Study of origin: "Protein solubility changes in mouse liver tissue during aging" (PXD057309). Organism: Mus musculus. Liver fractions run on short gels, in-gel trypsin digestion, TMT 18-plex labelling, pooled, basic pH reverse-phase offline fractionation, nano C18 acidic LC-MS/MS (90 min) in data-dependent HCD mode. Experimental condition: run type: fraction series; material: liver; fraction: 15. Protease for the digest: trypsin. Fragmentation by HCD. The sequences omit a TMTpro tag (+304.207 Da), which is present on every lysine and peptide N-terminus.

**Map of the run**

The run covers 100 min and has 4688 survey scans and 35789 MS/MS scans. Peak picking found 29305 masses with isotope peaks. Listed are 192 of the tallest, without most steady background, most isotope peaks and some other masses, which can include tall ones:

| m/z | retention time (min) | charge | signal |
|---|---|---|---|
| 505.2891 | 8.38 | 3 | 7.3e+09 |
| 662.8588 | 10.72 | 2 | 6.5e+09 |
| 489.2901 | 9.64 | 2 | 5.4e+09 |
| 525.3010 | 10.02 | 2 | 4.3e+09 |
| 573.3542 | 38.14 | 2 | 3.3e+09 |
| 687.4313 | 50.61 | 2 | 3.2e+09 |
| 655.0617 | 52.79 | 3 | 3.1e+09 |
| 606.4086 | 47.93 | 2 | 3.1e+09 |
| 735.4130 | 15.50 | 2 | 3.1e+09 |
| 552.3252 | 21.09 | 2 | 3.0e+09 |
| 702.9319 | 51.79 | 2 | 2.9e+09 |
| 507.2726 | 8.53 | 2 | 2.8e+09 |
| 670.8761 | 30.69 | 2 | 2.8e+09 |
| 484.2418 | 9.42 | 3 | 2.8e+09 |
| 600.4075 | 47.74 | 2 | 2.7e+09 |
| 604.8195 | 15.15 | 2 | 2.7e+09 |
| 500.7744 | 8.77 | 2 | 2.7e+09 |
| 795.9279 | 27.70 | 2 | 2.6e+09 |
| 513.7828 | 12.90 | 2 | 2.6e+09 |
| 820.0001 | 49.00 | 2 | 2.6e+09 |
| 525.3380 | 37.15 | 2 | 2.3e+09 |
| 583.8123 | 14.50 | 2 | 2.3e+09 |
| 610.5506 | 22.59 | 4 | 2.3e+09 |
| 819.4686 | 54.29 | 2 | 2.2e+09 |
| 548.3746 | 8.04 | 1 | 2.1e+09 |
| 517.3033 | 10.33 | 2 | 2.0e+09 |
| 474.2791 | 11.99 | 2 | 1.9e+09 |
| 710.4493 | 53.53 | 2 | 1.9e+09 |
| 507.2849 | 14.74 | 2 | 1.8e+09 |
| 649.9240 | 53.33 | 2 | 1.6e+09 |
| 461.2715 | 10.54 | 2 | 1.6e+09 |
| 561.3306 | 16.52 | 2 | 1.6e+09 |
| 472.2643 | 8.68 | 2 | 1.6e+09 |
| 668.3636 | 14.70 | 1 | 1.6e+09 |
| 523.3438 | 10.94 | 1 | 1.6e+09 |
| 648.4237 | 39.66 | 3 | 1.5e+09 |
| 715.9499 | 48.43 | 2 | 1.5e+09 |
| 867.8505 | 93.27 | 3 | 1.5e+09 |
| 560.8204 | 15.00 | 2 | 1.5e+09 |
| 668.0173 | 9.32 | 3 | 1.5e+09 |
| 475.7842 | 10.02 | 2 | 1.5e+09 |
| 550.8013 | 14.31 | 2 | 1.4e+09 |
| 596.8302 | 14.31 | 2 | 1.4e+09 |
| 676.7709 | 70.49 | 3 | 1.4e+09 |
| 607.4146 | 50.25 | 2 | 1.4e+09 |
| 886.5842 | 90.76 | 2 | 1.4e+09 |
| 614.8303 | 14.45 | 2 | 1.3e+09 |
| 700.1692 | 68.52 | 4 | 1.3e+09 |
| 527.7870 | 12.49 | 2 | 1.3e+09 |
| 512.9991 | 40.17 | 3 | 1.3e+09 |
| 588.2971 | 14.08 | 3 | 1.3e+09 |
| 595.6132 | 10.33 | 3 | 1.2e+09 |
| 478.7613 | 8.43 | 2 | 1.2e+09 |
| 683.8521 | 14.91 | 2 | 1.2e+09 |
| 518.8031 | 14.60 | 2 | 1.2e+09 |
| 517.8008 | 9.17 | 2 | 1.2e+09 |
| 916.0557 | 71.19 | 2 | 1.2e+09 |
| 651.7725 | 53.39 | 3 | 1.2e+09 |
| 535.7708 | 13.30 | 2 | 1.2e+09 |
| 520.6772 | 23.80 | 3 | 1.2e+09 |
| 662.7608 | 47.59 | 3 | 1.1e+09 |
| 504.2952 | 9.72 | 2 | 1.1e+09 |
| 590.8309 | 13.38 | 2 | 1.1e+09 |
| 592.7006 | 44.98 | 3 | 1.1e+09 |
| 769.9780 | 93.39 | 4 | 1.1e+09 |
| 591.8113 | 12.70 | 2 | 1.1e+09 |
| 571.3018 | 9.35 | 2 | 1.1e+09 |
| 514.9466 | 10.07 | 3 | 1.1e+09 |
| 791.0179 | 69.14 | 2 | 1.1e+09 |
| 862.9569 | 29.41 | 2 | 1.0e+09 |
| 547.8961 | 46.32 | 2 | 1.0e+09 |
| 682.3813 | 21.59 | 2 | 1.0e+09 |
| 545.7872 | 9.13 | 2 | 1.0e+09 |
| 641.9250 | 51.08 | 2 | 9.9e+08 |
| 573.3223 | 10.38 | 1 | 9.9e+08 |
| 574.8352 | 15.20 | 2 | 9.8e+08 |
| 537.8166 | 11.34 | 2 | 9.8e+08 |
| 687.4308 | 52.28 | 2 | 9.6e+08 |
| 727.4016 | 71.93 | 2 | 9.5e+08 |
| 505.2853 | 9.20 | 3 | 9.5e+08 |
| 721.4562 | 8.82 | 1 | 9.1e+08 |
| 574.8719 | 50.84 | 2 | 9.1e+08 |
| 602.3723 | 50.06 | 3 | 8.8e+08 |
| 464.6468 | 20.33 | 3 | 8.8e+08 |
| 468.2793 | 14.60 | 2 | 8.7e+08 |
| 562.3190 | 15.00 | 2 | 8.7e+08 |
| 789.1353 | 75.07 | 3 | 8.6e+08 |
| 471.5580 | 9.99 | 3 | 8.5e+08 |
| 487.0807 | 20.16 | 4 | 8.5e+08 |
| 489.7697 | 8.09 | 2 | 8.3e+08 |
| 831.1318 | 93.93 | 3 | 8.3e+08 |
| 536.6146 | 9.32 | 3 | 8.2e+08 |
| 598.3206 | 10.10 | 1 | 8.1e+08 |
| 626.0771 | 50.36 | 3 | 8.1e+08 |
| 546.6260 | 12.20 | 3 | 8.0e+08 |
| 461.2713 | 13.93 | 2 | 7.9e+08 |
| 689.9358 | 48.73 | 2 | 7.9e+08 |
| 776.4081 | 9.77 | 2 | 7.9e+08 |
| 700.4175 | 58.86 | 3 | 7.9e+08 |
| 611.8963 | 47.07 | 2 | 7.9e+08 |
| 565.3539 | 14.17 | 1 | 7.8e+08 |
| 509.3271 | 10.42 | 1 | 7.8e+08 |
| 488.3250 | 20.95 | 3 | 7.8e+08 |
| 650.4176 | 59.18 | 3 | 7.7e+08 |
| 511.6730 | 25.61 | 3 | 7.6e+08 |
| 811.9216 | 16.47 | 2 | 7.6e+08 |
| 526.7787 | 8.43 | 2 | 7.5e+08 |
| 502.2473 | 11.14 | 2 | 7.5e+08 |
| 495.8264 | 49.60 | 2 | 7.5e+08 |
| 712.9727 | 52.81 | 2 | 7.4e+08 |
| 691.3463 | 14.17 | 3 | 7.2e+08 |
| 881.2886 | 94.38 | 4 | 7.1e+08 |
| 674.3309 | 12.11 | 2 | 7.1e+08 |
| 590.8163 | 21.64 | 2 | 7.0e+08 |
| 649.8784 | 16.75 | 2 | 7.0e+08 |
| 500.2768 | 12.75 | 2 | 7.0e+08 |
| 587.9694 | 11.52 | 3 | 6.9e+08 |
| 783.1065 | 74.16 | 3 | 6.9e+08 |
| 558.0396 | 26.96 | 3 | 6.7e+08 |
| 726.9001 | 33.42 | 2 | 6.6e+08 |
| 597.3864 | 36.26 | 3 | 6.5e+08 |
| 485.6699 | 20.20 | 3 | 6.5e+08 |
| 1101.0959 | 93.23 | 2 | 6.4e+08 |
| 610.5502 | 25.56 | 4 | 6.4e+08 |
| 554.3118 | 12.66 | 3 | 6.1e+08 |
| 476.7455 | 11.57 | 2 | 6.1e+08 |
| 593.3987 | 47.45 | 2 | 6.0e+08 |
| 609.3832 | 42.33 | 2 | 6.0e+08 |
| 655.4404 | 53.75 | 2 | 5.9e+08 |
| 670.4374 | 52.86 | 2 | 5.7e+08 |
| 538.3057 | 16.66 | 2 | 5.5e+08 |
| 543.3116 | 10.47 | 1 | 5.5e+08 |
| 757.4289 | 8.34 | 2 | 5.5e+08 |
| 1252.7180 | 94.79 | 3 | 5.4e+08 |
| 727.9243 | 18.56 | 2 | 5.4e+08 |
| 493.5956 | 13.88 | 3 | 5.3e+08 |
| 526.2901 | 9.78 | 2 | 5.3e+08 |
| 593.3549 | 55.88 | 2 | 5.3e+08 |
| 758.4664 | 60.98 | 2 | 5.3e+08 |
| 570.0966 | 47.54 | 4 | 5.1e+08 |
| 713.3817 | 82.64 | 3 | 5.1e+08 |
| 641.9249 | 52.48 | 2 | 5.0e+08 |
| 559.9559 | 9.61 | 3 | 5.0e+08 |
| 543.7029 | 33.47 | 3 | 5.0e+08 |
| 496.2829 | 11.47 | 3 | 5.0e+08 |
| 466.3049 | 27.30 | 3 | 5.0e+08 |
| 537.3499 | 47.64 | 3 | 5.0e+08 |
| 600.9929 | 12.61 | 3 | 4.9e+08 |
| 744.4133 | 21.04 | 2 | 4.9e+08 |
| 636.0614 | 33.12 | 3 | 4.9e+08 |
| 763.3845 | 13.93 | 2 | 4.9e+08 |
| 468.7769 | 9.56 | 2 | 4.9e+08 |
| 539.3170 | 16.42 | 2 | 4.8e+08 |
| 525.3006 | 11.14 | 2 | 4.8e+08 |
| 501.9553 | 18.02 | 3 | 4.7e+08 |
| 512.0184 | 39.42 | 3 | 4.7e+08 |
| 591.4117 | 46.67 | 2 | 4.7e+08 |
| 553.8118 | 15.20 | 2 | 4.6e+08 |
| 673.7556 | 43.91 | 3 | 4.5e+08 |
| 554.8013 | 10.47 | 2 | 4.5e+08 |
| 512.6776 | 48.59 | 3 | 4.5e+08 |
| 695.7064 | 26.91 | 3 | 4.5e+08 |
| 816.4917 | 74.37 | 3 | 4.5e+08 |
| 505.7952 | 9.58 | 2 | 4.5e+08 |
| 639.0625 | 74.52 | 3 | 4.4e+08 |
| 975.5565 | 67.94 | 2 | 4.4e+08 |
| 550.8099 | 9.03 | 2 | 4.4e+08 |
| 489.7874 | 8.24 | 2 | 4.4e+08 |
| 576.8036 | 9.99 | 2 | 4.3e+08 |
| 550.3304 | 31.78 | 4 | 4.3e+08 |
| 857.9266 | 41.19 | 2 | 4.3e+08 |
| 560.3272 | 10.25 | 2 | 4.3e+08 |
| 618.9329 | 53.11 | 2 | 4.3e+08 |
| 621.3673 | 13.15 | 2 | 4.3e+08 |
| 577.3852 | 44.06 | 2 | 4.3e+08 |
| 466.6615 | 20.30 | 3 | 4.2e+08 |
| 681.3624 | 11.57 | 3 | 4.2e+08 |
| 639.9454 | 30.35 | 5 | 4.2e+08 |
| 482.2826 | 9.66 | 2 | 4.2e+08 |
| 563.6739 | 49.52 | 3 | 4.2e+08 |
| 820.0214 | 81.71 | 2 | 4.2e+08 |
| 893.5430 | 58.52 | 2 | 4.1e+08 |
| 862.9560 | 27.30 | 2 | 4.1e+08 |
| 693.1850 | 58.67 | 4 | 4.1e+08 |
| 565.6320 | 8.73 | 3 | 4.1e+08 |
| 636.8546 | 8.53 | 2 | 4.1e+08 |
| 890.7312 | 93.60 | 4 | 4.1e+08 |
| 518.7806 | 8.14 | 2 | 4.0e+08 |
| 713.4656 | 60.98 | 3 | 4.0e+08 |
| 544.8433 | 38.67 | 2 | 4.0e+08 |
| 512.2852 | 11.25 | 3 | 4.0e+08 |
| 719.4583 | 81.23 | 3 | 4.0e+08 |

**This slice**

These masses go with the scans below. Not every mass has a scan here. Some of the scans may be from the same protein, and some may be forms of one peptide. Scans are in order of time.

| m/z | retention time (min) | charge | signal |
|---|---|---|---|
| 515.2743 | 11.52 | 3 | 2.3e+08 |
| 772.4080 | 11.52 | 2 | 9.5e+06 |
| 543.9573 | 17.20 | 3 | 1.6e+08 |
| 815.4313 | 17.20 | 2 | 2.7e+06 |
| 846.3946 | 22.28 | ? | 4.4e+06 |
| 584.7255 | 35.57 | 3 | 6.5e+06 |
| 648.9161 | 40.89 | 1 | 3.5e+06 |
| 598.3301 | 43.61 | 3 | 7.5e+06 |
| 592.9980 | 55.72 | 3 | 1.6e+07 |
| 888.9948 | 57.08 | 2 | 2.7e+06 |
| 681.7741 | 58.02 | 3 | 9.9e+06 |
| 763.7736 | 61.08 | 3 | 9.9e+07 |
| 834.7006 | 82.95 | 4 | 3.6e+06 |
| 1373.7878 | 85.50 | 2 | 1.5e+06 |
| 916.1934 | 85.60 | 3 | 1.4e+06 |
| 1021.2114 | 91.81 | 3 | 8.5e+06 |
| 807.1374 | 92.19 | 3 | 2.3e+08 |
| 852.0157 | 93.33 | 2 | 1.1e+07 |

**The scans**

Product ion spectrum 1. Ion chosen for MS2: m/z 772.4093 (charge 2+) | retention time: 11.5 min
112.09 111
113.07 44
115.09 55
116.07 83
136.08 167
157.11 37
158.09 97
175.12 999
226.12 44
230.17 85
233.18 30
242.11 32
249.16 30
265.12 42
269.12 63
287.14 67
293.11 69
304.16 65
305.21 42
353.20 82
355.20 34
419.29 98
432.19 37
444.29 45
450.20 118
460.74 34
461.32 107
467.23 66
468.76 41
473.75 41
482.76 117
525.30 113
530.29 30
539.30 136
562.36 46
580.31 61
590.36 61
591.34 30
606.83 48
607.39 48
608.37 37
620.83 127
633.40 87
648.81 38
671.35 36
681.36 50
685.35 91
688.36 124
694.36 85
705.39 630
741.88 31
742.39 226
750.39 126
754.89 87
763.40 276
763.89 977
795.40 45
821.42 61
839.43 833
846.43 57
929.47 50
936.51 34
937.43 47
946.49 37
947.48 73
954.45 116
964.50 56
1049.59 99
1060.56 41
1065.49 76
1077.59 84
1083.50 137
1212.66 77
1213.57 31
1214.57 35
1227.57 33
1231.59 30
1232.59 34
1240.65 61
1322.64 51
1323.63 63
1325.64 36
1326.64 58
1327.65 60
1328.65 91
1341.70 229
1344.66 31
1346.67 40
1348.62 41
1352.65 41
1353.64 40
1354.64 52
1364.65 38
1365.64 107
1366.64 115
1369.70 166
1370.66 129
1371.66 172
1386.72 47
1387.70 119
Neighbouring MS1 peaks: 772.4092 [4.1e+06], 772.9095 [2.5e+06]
Call: REDSATLYER 99%
Source protein: Dimethylglycine dehydrogenase, mitochondrial (Dmgdh, Q9DBT9)
Explained peaks:
y1	175.12
y2	304.16
y3	467.23
y4	580.31
y5	681.36
y7	839.43
y8	954.45
y9	1083.50
b1	461.32
b2	590.36
b3	705.39
b6	964.50
b6(2+)	482.76
b7	1077.59
b7(2+)	539.30
b8	1240.65
b8(2+)	620.83
b9	1369.70
b9(2+)	685.35
y1-H2O	157.11
y1-NH3	158.09
y2-NH3	287.14
y3-NH3	450.20
y7-H2O	821.42
y8-NH3	937.43
y9-H2O	1065.49
b3-NH3	688.36
b5-NH3	846.43
b6-H2O	946.49
b6-NH3	947.48
b6-H2O(2+)	473.75
b7-NH3	1060.56
b7-H2O(2+)	530.29
a2	562.36
a6	936.51
a7	1049.59
a8	1212.66
a9	1341.70
p-H2O(2+)	763.40
p-NH3(2+)	763.89
int YE-CO	265.12
int YE	293.11
R-NH3 immonium	112.09
Y immonium	136.08
intact tag	305.21

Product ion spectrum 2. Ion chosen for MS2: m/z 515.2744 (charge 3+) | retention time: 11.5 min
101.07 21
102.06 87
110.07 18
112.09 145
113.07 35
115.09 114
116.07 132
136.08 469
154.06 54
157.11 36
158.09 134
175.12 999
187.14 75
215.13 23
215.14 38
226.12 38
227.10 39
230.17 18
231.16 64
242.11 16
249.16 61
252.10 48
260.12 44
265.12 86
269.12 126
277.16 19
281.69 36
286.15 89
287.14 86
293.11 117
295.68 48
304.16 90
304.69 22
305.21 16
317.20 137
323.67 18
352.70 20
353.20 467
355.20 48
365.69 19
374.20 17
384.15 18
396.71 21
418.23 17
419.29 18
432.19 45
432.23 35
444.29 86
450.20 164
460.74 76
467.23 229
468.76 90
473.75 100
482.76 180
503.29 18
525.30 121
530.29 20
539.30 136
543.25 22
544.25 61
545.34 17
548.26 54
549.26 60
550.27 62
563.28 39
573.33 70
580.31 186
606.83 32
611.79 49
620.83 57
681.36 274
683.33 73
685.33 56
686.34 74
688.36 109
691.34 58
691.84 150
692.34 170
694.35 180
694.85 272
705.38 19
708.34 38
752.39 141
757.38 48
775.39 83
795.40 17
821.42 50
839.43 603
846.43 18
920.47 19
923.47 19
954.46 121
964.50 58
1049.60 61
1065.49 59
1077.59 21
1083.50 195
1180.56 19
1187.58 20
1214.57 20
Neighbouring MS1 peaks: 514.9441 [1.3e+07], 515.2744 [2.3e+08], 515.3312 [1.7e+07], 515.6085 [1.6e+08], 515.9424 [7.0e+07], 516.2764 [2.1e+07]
The same neutral mass as scan 1, at another charge and at about the same time. Shared peaks include scan 1's y1, y2, y3, y4, y5, y7, y8 and y9.
Call: REDSATLYER 99%
Source protein: Dimethylglycine dehydrogenase, mitochondrial (Dmgdh, Q9DBT9)
Explained peaks:
y1	175.12
y2	304.16
y3	467.23
y4	580.31
y5	681.36
y6	752.39
y7	839.43
y8	954.46
y9	1083.50
b1(2+)	231.16
b2(2+)	295.68
b3	705.38
b3(2+)	353.20
b4(2+)	396.71
b5(2+)	432.23
b6	964.50
b6(2+)	482.76
b7	1077.59
b7(2+)	539.30
b8(2+)	620.83
y1-H2O	157.11
y1-NH3	158.09
y2-H2O	286.15
y2-NH3	287.14
y3-NH3	450.20
y4-NH3	563.28
y7-H2O	821.42
y9-H2O	1065.49
b2-NH3	573.33
b3-NH3	688.36
b4-NH3	775.39
b5-NH3	846.43
b6-H2O(2+)	473.75
b7-H2O(2+)	530.29
a7	1049.60
int TL-CO	187.14
int TL	215.14
int SAT-H2O	242.11
int LY-CO	249.16
int SAT	260.12
int YE-CO	265.12
int LY	277.16
int YE	293.11
E immonium	102.06
R-NH3 immonium	112.09
Y immonium	136.08
intact tag	305.21

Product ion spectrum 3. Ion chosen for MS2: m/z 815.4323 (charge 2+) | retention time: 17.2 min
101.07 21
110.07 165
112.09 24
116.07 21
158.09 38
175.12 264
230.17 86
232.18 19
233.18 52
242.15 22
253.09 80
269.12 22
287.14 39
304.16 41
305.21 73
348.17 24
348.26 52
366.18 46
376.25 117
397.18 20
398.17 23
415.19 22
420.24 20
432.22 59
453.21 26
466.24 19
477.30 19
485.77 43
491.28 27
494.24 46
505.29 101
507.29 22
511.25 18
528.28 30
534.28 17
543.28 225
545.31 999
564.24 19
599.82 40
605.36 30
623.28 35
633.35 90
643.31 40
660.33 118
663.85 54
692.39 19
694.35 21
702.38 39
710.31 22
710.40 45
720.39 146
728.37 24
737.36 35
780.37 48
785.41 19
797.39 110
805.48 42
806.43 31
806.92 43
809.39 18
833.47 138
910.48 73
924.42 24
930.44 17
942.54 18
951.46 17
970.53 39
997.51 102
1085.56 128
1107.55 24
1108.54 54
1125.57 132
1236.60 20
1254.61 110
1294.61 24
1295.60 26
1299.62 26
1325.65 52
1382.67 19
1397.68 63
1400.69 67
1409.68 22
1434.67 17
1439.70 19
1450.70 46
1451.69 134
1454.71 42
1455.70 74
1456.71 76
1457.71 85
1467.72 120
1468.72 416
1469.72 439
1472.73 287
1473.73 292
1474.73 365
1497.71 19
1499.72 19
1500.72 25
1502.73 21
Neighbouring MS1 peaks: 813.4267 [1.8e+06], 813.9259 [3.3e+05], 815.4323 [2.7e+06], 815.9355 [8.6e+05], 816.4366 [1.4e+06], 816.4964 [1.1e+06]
Call: AEQSLHDLQER 99%
Source protein: Stromal interaction molecule 1 (Stim1, P70302)
Explained peaks:
y1	175.12
y2	304.16
y3	432.22
y4	545.31
y5	660.33
y6	797.39
y7	910.48
y8	997.51
y9	1125.57
y10	1254.61
b1	376.25
b2	505.29
b3	633.35
b4	720.39
b5	833.47
b6	970.53
b6(2+)	485.77
b7	1085.56
b7(2+)	543.28
b8(2+)	599.82
b9(2+)	663.85
b10(2+)	728.37
y1-NH3	158.09
y2-NH3	287.14
y3-NH3	415.19
y4-NH3	528.28
y5-NH3	643.31
y6-NH3	780.37
y9-H2O	1107.55
y9-NH3	1108.54
y10-H2O	1236.60
b4-H2O	702.38
b7-H2O(2+)	534.28
a1	348.26
a2	477.30
a3	605.36
a4	692.39
a5	805.48
a6	942.54
p-H2O(2+)	806.43
p-NH3(2+)	806.92
int LQ	242.15
int HD	253.09
int LHD	366.18
int SLHD	453.21
int QSLH	466.24
int HDLQ	494.24
Q immonium	101.07
H immonium	110.07
R-NH3 immonium	112.09
intact tag	305.21

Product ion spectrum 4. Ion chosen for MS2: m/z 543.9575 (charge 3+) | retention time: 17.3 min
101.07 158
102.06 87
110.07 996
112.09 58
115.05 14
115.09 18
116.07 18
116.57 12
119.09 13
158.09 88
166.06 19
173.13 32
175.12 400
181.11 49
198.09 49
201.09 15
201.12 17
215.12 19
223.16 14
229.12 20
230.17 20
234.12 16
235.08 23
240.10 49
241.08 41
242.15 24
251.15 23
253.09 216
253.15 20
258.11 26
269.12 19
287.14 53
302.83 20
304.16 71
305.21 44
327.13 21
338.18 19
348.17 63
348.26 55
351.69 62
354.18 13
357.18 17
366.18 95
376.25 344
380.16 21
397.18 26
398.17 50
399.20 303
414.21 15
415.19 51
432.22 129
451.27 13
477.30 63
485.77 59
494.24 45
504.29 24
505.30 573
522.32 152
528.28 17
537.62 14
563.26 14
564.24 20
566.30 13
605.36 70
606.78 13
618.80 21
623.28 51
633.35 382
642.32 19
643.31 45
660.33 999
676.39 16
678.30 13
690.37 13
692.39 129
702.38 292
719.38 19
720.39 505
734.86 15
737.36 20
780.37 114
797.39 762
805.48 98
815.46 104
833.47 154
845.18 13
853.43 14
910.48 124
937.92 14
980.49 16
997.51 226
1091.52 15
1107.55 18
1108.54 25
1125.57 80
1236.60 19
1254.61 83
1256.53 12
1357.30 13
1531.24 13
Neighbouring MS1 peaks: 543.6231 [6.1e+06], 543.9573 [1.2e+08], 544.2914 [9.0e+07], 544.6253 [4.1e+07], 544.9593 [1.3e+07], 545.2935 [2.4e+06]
The same neutral mass as scan 3, in a different charge state and at about the same time. Recurring here: scan 3's y2, y3, y5, y6, y7, y8, y9 and y10.
Call: AEQSLHDLQER 99%
Source protein: Stromal interaction molecule 1 (Stim1, P70302)
Explained peaks:
y1	175.12
y2	304.16
y3	432.22
y5	660.33
y6	797.39
y6(2+)	399.20
y7	910.48
y8	997.51
y9	1125.57
y10	1254.61
b1	376.25
b2	505.30
b3	633.35
b4	720.39
b5	833.47
b6(2+)	485.77
y1-NH3	158.09
y2-NH3	287.14
y3-H2O	414.21
y3-NH3	415.19
y4-NH3	528.28
y5-H2O	642.32
y5-NH3	643.31
y6-NH3	780.37
y8-NH3	980.49
y9-H2O	1107.55
y9-NH3	1108.54
y10-H2O	1236.60
y10-H2O(2+)	618.80
b4-H2O	702.38
b5-H2O	815.46
a1	348.26
a2	477.30
a3	605.36
a4	692.39
a5	805.48
int SL-CO	173.13
int SL	201.12
int LH-CO	223.16
int DL	229.12
int EQ-H2O	240.10
int LQ	242.15
int LH	251.15
int HD	253.09
int EQ	258.11
int SLH	338.18
int DLQ	357.18
int LHD	366.18
int HDLQ	494.24
Q immonium	101.07
E immonium	102.06
H immonium	110.07
R-NH3 immonium	112.09
intact tag	305.21

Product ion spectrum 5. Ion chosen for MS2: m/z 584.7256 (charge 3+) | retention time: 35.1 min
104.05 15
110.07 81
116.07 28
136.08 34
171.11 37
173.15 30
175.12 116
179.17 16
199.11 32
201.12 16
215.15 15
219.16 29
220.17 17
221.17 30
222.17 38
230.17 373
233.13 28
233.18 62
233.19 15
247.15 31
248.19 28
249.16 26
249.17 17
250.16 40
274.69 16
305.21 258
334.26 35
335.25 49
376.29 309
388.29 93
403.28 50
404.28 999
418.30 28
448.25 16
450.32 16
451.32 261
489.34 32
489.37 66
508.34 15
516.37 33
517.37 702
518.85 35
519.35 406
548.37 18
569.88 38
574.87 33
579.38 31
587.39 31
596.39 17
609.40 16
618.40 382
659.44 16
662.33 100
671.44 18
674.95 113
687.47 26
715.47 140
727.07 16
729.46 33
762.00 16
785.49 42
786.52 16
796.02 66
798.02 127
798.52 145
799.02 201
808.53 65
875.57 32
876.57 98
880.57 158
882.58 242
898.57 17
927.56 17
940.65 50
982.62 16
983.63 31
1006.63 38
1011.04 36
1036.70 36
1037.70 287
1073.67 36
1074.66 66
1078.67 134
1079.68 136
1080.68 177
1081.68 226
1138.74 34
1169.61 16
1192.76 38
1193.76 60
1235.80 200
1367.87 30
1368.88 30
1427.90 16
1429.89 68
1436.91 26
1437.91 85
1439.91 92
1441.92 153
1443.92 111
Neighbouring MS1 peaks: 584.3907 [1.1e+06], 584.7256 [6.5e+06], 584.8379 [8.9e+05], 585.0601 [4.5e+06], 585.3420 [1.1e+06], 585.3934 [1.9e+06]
Call: VIPTPGKK 90%
Source protein: Nucleolin (Ncl, P09405)
Explained peaks:
y1	451.32
y3	940.65
y4	1037.70
y4(2+)	519.35
y5	1138.74
y5(2+)	569.88
y6	1235.80
y6(2+)	618.40
y7(2+)	674.95
b1	404.28
b2	517.37
b4	715.47
y6-H2O(2+)	609.40
a1	376.29
a2	489.37
a4	687.47
int PT-CO	171.11
int PT	199.11
int PGK	587.39
int PTPGK	785.49
intact tag	305.21

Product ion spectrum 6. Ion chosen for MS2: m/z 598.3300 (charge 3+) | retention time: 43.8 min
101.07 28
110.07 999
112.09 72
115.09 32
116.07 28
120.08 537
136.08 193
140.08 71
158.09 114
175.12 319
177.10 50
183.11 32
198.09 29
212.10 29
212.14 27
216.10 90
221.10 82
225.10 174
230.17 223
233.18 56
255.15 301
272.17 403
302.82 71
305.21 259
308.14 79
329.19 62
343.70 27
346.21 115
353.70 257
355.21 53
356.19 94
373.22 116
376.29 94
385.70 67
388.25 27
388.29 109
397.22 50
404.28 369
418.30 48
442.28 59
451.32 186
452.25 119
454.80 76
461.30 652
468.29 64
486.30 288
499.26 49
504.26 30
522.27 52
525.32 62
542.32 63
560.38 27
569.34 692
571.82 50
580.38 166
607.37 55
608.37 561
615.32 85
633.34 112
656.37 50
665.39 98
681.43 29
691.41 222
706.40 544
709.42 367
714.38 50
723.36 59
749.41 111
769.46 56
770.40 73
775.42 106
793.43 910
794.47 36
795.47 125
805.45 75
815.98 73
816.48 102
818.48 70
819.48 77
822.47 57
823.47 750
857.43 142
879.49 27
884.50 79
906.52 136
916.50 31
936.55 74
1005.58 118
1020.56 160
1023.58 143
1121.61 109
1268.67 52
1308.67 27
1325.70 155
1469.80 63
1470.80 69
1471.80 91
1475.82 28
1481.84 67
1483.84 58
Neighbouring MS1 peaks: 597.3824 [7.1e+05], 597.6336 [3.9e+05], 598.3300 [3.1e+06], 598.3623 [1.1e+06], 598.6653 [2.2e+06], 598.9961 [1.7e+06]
Call: VGFTNISHM[+15.9949]LTPR 99%
Source protein: Dimethylglycine dehydrogenase, mitochondrial (Dmgdh, Q9DBT9)
Explained peaks:
y1	175.12
y2	272.17
y3	373.22
y4	486.30
y5	633.34
y6	770.40
y6(2+)	385.70
y7	857.43
b1	404.28
b2	461.30
b3	608.37
b4	709.42
b5	823.47
b6	936.55
b7	1023.58
y1-NH3	158.09
y2-NH3	255.15
y3-NH3	356.19
y4-H2O	468.29
y5-CH4SO	569.34
y6-CH4SO	706.40
y6-CH4SO(2+)	353.70
y7-CH4SO	793.43
y8-CH4SO	906.52
y9-CH4SO	1020.56
y10-CH4SO	1121.61
y11-CH4SO	1268.67
y12-CH4SO	1325.70
b4-H2O	691.41
b5-H2O	805.45
b7-H2O	1005.58
b8-H2O(2+)	571.82
a1	376.29
a3	580.38
a4	681.43
a5	795.47
int TN-H2O	198.09
int TN	216.10
int SH	225.10
H immonium	110.07
R-NH3 immonium	112.09
F immonium	120.08
intact tag	305.21

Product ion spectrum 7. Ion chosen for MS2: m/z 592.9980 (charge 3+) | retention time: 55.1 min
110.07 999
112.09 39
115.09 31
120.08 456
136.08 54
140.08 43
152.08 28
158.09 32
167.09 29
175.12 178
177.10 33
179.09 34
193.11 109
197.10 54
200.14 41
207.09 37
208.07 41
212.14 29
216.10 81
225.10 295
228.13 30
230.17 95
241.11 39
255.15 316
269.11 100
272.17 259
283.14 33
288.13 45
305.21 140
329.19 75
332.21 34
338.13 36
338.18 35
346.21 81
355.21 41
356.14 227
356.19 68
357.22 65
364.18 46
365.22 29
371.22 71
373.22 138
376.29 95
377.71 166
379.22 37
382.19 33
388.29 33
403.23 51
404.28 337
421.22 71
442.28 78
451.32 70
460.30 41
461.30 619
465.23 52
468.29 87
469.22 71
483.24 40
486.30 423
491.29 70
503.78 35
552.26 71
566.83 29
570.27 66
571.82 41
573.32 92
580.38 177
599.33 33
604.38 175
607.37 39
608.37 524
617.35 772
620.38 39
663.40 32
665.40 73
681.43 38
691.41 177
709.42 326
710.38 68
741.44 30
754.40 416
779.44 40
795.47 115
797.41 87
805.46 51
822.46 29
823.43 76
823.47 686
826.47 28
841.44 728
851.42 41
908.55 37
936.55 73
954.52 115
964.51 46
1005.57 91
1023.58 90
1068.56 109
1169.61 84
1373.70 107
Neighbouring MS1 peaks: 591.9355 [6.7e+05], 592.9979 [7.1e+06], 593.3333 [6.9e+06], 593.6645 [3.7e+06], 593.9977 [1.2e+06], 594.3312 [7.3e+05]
Against scan 6, this peptide measures about 16.00 Da lighter. The peaks in common include scan 6's b4, b5, b6, b7, y1, y2, y3 and y4. Moved by the same mass, divided by the ion's charge: that scan's y5 to 617.35, y6 to 754.40, y6(2+) to 377.71, y7 to 841.44.
Call: VGFTNISHMLTPR 99%
Source protein: Dimethylglycine dehydrogenase, mitochondrial (Dmgdh, Q9DBT9)
Explained peaks:
y1	175.12
y2	272.17
y3	373.22
y4	486.30
y5	617.35
y6	754.40
y6(2+)	377.71
y7	841.44
y7(2+)	421.22
y8	954.52
y9	1068.56
y10	1169.61
y12	1373.70
b1	404.28
b2	461.30
b3	608.37
b4	709.42
b5	823.47
b6	936.55
b7	1023.58
y1-NH3	158.09
y2-NH3	255.15
y3-H2O	355.21
y3-NH3	356.19
y4-H2O	468.29
y5-H2O	599.33
y7-H2O	823.43
b4-H2O	691.41
b5-H2O	805.46
b7-H2O	1005.57
b8-H2O(2+)	571.82
a1	376.29
a3	580.38
a4	681.43
a5	795.47
a6	908.55
int SH-CO	197.10
int NI-CO	200.14
int SH-H2O	207.09
int TN	216.10
int SH	225.10
int NI	228.13
int HM-CO	241.11
int HM	269.11
int SHM-H2O	338.13
int ISH	338.18
int SHM	356.14
int HML	382.19
int ISHM	469.22
int HMLT	483.24
H immonium	110.07
R-NH3 immonium	112.09
F immonium	120.08
intact tag	305.21

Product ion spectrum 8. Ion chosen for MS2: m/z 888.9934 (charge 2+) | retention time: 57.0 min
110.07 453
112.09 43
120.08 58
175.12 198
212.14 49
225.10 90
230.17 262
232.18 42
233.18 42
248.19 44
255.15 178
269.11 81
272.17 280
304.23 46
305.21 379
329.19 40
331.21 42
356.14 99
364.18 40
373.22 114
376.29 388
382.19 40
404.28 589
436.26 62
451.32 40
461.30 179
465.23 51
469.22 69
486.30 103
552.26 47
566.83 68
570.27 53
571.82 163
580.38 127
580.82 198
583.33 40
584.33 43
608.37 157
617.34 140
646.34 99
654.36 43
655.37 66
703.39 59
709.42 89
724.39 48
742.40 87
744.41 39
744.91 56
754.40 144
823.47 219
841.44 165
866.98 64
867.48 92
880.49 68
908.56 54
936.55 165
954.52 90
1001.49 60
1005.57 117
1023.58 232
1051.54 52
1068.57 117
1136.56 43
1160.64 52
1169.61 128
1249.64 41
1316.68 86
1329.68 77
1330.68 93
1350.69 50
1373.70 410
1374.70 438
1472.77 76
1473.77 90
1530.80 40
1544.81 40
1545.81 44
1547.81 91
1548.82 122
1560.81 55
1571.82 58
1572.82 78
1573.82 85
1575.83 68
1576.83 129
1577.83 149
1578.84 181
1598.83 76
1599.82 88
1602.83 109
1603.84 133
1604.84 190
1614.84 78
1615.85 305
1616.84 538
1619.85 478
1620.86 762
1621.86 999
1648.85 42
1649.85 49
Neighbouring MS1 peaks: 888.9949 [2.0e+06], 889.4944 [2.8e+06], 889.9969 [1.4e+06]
The same neutral mass as scan 7, in a different charge state, but 2 min later. Shared peaks include that scan's y4, y5, y6, y7, y8, y9, y10 and y12.
Call: VGFTNISHMLTPR 99%
Source protein: Dimethylglycine dehydrogenase, mitochondrial (Dmgdh, Q9DBT9)
Explained peaks:
y1	175.12
y2	272.17
y3	373.22
y4	486.30
y5	617.34
y6	754.40
y7	841.44
y8	954.52
y9	1068.57
y10	1169.61
y11	1316.68
y12	1373.70
b1	404.28
b2	461.30
b3	608.37
b4	709.42
b5	823.47
b6	936.55
b7	1023.58
b8	1160.64
b8(2+)	580.82
b9(2+)	646.34
y2-NH3	255.15
y9-NH3	1051.54
b7-H2O	1005.57
b8-H2O(2+)	571.82
b11-H2O(2+)	744.41
a1	376.29
a3	580.38
a6	908.56
p-NH3(2+)	880.49
int SH	225.10
int HM	269.11
int SHM	356.14
int HML	382.19
int ISHM	469.22
H immonium	110.07
R-NH3 immonium	112.09
F immonium	120.08
intact tag	305.21
b11-H2O(2+) iso1	744.91
y12 iso1	1374.70

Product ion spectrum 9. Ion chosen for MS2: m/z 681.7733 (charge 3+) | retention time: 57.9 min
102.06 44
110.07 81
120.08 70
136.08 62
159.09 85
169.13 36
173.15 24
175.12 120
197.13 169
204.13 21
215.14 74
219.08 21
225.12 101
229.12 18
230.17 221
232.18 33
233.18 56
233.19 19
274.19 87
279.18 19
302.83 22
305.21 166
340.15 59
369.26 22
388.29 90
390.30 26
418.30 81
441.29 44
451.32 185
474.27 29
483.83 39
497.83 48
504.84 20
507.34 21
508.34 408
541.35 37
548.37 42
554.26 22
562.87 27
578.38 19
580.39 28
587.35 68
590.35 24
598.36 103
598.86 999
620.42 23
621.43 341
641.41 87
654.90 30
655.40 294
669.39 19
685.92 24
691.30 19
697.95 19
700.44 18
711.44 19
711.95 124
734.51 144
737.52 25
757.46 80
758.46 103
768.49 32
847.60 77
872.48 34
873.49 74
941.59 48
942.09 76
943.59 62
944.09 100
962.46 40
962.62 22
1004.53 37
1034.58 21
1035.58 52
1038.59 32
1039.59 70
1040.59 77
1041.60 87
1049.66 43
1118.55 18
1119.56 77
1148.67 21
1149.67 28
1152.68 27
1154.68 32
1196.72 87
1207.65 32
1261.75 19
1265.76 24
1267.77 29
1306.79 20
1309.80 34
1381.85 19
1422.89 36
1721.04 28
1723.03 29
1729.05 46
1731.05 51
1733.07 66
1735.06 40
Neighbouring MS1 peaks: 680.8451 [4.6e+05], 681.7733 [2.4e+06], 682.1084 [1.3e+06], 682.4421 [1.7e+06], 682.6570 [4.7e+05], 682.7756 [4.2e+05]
Call: KSGLSDIILGK 99%
Source protein: Epidermal growth factor receptor substrate 15-like 1 (Eps15l1, Q60902)
Explained peaks:
y1	451.32
y2	508.34
y3	621.43
y4	734.51
y5	847.60
y6	962.62
y7	1049.66
y10	1306.79
b1	737.52
b1(2+)	369.26
b3(2+)	441.29
b4(2+)	497.83
b5(2+)	541.35
b6	1196.72
b6(2+)	598.86
b7	1309.80
b7(2+)	655.40
b8	1422.89
b8(2+)	711.95
b9(2+)	768.49
b6-NH3(2+)	590.35
int DI	229.12
intact tag	305.21

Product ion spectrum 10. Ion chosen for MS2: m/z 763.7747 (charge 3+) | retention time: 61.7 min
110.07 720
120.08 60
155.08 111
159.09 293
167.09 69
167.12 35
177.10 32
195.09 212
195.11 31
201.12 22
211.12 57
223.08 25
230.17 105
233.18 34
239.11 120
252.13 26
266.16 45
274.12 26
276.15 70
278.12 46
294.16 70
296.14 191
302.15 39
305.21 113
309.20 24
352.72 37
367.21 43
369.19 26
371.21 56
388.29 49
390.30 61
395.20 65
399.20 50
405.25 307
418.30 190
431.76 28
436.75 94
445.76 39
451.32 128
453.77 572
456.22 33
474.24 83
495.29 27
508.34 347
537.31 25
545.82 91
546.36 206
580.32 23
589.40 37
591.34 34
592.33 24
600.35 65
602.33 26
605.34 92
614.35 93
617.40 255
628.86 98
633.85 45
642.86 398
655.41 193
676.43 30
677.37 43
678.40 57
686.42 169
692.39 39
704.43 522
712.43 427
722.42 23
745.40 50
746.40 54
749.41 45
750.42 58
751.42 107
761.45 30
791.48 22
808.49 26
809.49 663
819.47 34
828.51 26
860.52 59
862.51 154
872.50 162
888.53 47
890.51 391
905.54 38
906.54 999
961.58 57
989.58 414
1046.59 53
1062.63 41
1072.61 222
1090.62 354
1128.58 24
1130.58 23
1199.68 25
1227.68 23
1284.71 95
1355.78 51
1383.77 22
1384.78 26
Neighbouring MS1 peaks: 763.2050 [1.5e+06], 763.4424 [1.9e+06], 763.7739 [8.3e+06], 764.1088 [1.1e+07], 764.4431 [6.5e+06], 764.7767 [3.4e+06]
Call: LQASWVTHGVPPGFGK 99%
Source protein: Dimethylglycine dehydrogenase, mitochondrial (Dmgdh, Q9DBT9)
Explained peaks:
y1	451.32
y2	508.34
y3	655.41
y4	712.43
y5	809.49
y5(2+)	405.25
y6	906.54
y6(2+)	453.77
y8	1062.63
y9	1199.68
y9(2+)	600.35
b1	418.30
b2	546.36
b3	617.40
b4	704.43
b5	890.51
b6	989.58
b7	1090.62
b8	1227.68
b8(2+)	614.35
b9	1284.71
b9(2+)	642.86
b10	1383.77
b10(2+)	692.39
b4-H2O	686.42
b5-H2O	872.50
b7-H2O	1072.61
b8-H2O(2+)	605.34
b9-H2O(2+)	633.85
a1	390.30
a3	589.40
a4	676.43
a5	862.51
a6	961.58
a10	1355.78
int PG	155.08
int HG-CO	167.09
int PP-CO	167.12
int HG	195.09
int PP	195.11
int VT	201.12
int TH-CO	211.12
int TH	239.11
int PPG	252.13
int SW	274.12
int THG-H2O	278.12
int HGV	294.16
int THG	296.14
int PGF	302.15
int VTHG	395.20
int PPGF	399.20
int PPGFG	456.22
int SWVT	474.24
H immonium	110.07
F immonium	120.08
W immonium	159.09
intact tag	305.21
b10 iso1	1384.78

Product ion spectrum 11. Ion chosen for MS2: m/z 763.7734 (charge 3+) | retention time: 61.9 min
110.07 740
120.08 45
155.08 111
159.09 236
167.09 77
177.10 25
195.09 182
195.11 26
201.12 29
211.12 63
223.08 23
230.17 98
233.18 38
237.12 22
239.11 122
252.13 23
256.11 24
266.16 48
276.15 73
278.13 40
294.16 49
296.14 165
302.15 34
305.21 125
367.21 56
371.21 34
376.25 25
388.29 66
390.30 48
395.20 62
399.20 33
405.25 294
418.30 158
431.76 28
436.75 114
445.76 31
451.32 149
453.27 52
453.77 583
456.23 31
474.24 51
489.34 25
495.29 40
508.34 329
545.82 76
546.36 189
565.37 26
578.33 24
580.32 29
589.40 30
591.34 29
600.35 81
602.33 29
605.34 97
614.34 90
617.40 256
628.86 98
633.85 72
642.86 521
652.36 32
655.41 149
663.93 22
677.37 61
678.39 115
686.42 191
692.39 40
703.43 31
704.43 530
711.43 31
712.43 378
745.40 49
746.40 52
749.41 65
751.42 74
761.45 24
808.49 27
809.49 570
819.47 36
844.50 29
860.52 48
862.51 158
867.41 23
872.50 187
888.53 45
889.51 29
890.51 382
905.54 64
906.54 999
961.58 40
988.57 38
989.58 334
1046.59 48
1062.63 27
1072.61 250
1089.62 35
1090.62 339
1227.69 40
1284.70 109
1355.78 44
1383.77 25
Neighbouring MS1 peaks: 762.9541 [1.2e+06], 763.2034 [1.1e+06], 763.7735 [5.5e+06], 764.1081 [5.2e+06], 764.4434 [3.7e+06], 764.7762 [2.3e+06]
Same precursor as scan 10 and at about the same time. The peaks in common include that scan's y3, y4, y5, y5(2+), y6, y6(2+), y8 and y9(2+).
Call: LQASWVTHGVPPGFGK 99%
Source protein: Dimethylglycine dehydrogenase, mitochondrial (Dmgdh, Q9DBT9)
Explained peaks:
y1	451.32
y2	508.34
y3	655.41
y4	712.43
y5	809.49
y5(2+)	405.25
y6	906.54
y6(2+)	453.77
y8	1062.63
y9(2+)	600.35
b1	418.30
b2	546.36
b3	617.40
b4	704.43
b5	890.51
b6	989.58
b7	1090.62
b8	1227.69
b8(2+)	614.34
b9	1284.70
b9(2+)	642.86
b10	1383.77
b10(2+)	692.39
y6-NH3	889.51
y7-NH3	988.57
b4-H2O	686.42
b5-H2O	872.50
b7-H2O	1072.61
b8-H2O(2+)	605.34
b9-H2O(2+)	633.85
a1	390.30
a3	589.40
a5	862.51
a6	961.58
a10	1355.78
int PG	155.08
int HG-CO	167.09
int HG	195.09
int PP	195.11
int VT	201.12
int TH-CO	211.12
int TH	239.11
int PPG	252.13
int THG-H2O	278.13
int HGV	294.16
int THG	296.14
int PGF	302.15
int VTHG	395.20
int PPGF	399.20
int PPGFG	456.23
int SWVT	474.24
H immonium	110.07
F immonium	120.08
W immonium	159.09
intact tag	305.21

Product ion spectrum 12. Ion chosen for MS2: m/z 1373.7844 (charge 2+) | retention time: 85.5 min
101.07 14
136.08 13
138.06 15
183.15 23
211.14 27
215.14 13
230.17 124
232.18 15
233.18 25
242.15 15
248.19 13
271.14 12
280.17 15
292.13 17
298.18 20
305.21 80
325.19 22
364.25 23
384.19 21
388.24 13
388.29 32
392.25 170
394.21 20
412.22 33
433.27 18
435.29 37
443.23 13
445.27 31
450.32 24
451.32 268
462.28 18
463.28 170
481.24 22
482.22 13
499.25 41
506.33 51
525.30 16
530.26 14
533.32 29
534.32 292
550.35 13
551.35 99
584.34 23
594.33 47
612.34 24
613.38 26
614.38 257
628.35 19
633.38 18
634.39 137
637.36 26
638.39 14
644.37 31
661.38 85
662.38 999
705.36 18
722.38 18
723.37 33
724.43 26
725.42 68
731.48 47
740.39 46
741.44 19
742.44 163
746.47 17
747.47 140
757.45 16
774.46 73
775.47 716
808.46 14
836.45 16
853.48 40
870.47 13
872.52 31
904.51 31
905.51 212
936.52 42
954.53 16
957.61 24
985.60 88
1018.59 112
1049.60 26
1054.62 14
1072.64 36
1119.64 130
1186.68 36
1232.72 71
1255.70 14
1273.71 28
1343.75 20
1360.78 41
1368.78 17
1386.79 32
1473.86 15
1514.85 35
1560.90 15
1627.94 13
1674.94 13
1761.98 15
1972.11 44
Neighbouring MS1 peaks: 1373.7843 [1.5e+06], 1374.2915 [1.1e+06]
Call: SAAQLPLSNSLQLTLYQYK 99%
Source protein: Prostaglandin E synthase 2 (Ptges2, Q8BWM0)
Explained peaks:
y1	451.32
y2	614.38
y3	742.44
y4	905.51
y5	1018.59
y6	1119.64
y7	1232.72
y8	1360.78
y9	1473.86
y10	1560.90
y11	1674.94
y12	1761.98
y14	1972.11
b1	392.25
b2	463.28
b3	534.32
b4	662.38
b5	775.47
b6	872.52
b7	985.60
b8	1072.64
b9	1186.68
b10	1273.71
b11	1386.79
b12	1514.85
b13	1627.94
y3-H2O	724.43
y3-NH3	725.42
y8-NH3	1343.75
b2-H2O	445.27
b4-H2O	644.37
b5-H2O	757.45
b8-H2O	1054.62
b10-H2O	1255.70
b11-H2O	1368.78
a1	364.25
a2	435.29
a3	506.33
a4	634.39
a5	747.47
a7	957.61
int LP-CO	183.15
int LP	211.14
int LT	215.14
int QL	242.15
int AAQ	271.14
int PLS-H2O	280.17
int YQ	292.13
int PLS	298.18
int PLSN	412.22
int NSLQ	443.23
int PLSNS	499.25
int PLSNSL	612.34
Q immonium	101.07
Y immonium	136.08
intact tag	305.21

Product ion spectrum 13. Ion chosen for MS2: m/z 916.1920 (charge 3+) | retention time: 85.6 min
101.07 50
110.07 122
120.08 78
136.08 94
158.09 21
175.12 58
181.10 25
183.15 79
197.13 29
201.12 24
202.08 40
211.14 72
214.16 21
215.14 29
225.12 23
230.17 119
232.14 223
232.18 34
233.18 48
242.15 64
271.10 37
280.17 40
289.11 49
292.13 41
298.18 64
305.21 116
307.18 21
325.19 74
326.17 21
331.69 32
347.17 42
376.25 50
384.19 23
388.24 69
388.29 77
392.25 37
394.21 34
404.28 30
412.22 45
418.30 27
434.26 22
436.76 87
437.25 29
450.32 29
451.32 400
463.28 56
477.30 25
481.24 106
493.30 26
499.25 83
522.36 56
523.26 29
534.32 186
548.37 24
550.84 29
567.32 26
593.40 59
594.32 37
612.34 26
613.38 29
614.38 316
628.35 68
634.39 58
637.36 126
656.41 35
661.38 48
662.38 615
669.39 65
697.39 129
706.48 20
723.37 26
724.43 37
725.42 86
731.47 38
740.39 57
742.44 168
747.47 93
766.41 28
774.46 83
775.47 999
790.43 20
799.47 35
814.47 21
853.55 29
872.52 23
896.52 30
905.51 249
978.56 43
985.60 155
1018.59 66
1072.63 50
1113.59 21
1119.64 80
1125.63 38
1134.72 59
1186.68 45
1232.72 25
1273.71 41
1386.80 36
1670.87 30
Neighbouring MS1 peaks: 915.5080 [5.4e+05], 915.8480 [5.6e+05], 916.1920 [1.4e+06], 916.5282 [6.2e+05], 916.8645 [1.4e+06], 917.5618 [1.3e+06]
Same neutral mass as scan 12, in a different charge state and at about the same time. Recurring here: scan 12's b11, y1, y2, y3, y4, y5, y6 and y7.
Call: SAAQLPLSNSLQLTLYQYK 99%
Source protein: Prostaglandin E synthase 2 (Ptges2, Q8BWM0)
Explained peaks:
y1	451.32
y2	614.38
y3	742.44
y4	905.51
y5	1018.59
y6	1119.64
y7	1232.72
b1	392.25
b2	463.28
b3	534.32
b4	662.38
b5	775.47
b6	872.52
b7	985.60
b8	1072.63
b9	1186.68
b10	1273.71
b11	1386.80
y3-H2O	724.43
y3-NH3	725.42
a4	634.39
a5	747.47
int LP-CO	183.15
int LT-H2O	197.13
int LS	201.12
int SN	202.08
int LP	211.14
int QL-CO	214.16
int LT	215.14
int QL	242.15
int SNS-H2O	271.10
int PLS-H2O	280.17
int SNS	289.11
int YQ	292.13
int PLS	298.18
int PLSN	412.22
int PLSNS	499.25
int PLSNSL	612.34
Q immonium	101.07
Y immonium	136.08
intact tag	305.21

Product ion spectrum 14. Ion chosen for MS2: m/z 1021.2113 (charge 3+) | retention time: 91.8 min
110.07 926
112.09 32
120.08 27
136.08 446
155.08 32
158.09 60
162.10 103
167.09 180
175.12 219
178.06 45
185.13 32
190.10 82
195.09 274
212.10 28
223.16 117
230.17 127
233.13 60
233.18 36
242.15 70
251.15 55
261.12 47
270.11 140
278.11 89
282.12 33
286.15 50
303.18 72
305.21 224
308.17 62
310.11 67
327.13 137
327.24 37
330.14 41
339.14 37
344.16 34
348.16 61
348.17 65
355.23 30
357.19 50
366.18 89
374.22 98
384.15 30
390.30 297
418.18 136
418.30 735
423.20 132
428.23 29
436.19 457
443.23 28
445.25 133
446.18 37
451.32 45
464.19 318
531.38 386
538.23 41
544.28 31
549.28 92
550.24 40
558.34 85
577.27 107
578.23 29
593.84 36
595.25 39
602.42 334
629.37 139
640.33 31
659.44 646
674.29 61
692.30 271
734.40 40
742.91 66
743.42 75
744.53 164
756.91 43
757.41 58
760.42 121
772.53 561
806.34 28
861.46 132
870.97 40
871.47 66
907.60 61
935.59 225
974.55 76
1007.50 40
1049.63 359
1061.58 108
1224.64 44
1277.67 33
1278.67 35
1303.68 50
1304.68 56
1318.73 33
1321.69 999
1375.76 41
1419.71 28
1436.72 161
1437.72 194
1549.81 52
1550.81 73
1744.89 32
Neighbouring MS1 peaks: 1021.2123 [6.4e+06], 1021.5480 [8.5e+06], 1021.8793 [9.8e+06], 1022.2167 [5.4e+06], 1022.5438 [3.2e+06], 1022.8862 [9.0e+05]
Call: ILAGLYNPGDGHIDPYSLTMALAAGAR 99%
Source protein: Dimethylglycine dehydrogenase, mitochondrial (Dmgdh, Q9DBT9)
Explained peaks:
y1	175.12
y3	303.18
y4	374.22
y5	445.25
y6	558.34
y7	629.37
y8	760.42
y9	861.46
y10	974.55
y11	1061.58
y12	1224.64
y13	1321.69
y14	1436.72
y15	1549.81
b1	418.30
b2	531.38
b3	602.42
b4	659.44
b5	772.53
b6	935.59
b7	1049.63
b10	1318.73
b11	1375.76
b12(2+)	756.91
b14(2+)	870.97
y1-NH3	158.09
y3-NH3	286.15
y4-NH3	357.19
y5-NH3	428.23
y13-H2O	1303.68
y14-NH3	1419.71
a1	390.30
a5	744.53
a6	907.60
int PG	155.08
int GH-CO	167.09
int LA	185.13
int GH	195.09
int NP	212.10
int HI-CO	223.16
int PY-CO	233.13
int LAG	242.15
int HI	251.15
int PY	261.12
int PGD	270.11
int YN	278.11
int GHI	308.17
int DGH	310.11
int PGDG	327.13
int PYS-H2O	330.14
int PYS	348.16
int LAGL	355.23
int HID	366.18
int NPGD	384.15
int DGHI	423.20
int PGDGH	464.19
int PGDGHI	577.27
H immonium	110.07
R-NH3 immonium	112.09
Y immonium	136.08
intact tag	305.21
b12(2+) iso1	757.41
b14(2+) iso1	871.47
y13-H2O iso1	1304.68
y14 iso1	1437.72
y15 iso1	1550.81

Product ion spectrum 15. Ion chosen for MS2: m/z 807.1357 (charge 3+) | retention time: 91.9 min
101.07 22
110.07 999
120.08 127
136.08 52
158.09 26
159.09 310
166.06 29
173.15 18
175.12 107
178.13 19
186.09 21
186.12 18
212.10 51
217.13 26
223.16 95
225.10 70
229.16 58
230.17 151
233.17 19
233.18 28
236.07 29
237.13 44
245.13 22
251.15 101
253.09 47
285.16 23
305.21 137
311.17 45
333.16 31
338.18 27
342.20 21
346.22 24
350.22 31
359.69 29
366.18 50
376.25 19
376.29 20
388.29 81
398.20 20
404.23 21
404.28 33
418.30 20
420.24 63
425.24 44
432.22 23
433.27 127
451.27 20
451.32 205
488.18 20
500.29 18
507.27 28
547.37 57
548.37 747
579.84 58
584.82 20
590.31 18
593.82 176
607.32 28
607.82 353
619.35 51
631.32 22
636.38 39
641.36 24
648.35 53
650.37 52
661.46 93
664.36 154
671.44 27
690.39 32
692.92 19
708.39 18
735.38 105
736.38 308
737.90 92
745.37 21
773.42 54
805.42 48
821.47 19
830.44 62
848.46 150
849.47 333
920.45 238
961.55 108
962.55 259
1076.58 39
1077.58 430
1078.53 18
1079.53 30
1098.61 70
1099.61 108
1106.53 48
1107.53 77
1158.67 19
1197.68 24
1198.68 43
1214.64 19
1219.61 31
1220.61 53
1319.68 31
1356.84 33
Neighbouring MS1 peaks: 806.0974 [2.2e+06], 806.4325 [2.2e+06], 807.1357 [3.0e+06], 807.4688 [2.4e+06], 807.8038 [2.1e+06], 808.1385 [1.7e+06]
Call: DSTQLLDHLFANVIPK 99%
Source protein: Dimethylglycine dehydrogenase, mitochondrial (Dmgdh, Q9DBT9)
Explained peaks:
y1	451.32
y2	548.37
y3	661.46
b1	420.24
b2	507.27
b4	736.38
b5	849.47
b6	962.55
b7	1077.58
b8	1214.64
b8(2+)	607.82
b9(2+)	664.36
b10(2+)	737.90
b11(2+)	773.42
b12(2+)	830.44
b3-H2O	590.31
a4	708.39
a5	821.47
int AN-CO	158.09
int AN	186.09
int HL-CO	223.16
int DH-CO	225.10
int HL	251.15
int DH	253.09
int ANV	285.16
int FAN	333.16
int LLD	342.20
int LDH	366.18
int FANV	432.22
Q immonium	101.07
H immonium	110.07
F immonium	120.08
intact tag	305.21

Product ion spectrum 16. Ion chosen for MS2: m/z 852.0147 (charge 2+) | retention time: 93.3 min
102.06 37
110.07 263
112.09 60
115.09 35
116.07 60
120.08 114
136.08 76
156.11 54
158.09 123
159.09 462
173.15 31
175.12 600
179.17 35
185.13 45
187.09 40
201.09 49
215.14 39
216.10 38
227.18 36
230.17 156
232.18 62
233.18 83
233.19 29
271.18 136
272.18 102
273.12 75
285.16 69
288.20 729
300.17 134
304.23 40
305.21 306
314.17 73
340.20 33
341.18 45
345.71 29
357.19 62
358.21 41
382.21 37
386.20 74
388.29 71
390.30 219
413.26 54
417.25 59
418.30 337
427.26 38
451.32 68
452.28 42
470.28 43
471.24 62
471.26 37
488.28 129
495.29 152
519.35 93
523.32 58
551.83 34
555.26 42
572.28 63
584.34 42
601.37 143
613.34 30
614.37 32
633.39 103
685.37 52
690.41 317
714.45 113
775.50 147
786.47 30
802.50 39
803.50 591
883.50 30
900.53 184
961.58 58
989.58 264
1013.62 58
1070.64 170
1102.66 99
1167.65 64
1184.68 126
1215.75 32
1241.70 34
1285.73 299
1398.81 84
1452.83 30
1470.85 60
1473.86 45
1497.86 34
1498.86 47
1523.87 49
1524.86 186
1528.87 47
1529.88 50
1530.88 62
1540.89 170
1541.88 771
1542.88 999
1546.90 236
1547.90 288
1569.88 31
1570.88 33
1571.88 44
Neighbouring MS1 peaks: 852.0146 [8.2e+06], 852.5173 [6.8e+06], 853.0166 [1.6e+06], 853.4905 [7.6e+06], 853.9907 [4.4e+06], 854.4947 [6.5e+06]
Call: LTNGIWILAELR 99%
Source protein: AP-2 complex subunit beta (Ap2b1, Q9DBG3)
Explained peaks:
y1	175.12
y2	288.20
y3	417.25
y4	488.28
y5	601.37
y6	714.45
y7	900.53
y8	1013.62
y9	1070.64
y10	1184.68
y11	1285.73
b1	418.30
b2	519.35
b3	633.39
b4	690.41
b5	803.50
b6	989.58
b7	1102.66
b8	1215.75
y1-NH3	158.09
y2-NH3	271.18
y4-H2O	470.28
y4-NH3	471.26
y5-NH3	584.34
y7-NH3	883.50
y10-NH3	1167.65
b5-NH3	786.47
a1	390.30
a5	775.50
a6	961.58
int LA	185.13
int AE	201.09
int TN	216.10
int IL	227.18
int IW-CO	272.18
int TNG	273.12
int NGI	285.16
int IW	300.17
int LAE	314.17
int GIW	357.19
int TNGI	386.20
int IWI	413.26
int ILAE	427.26
int NGIW	471.24
E immonium	102.06
R-NH3 immonium	112.09
W immonium	159.09
intact tag	305.21

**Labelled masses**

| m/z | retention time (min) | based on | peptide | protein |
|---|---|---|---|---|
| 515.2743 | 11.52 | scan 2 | REDSATLYER | Dmgdh |
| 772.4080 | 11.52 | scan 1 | REDSATLYER | Dmgdh |
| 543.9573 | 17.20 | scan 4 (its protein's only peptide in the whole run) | AEQSLHDLQER | Stim1 (rests on one peptide) |
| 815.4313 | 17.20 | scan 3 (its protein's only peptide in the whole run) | AEQSLHDLQER | Stim1 (rests on one peptide) |
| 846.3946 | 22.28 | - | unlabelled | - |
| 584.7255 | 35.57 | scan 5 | VIPTPGKK | Ncl |
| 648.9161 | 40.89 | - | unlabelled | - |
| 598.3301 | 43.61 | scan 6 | VGFTNISHM[+15.9949]LTPR | Dmgdh |
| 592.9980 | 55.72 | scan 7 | VGFTNISHMLTPR | Dmgdh |
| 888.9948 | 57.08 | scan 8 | VGFTNISHMLTPR | Dmgdh |
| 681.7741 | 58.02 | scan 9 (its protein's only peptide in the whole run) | KSGLSDIILGK | Eps15l1 (rests on one peptide) |
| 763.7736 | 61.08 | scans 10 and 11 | LQASWVTHGVPPGFGK | Dmgdh |
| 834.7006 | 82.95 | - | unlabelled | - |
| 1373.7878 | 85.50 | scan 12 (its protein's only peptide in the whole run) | SAAQLPLSNSLQLTLYQYK | Ptges2 (rests on one peptide) |
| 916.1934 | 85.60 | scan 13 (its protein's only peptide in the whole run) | SAAQLPLSNSLQLTLYQYK | Ptges2 (rests on one peptide) |
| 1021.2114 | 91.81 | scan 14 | ILAGLYNPGDGHIDPYSLTMALAAGAR | Dmgdh |
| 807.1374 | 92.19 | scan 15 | DSTQLLDHLFANVIPK | Dmgdh |
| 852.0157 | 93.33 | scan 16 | LTNGIWILAELR | Ap2b1 |

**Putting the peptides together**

- Scans 1, 2, 6, 7, 8, 10, 11, 14 and 15: 5 peptides of Dimethylglycine dehydrogenase, mitochondrial (Dmgdh, Q9DBT9). These scans cover residues 174-200, 313-328, 539-567 and 681-690 of its 869 residues.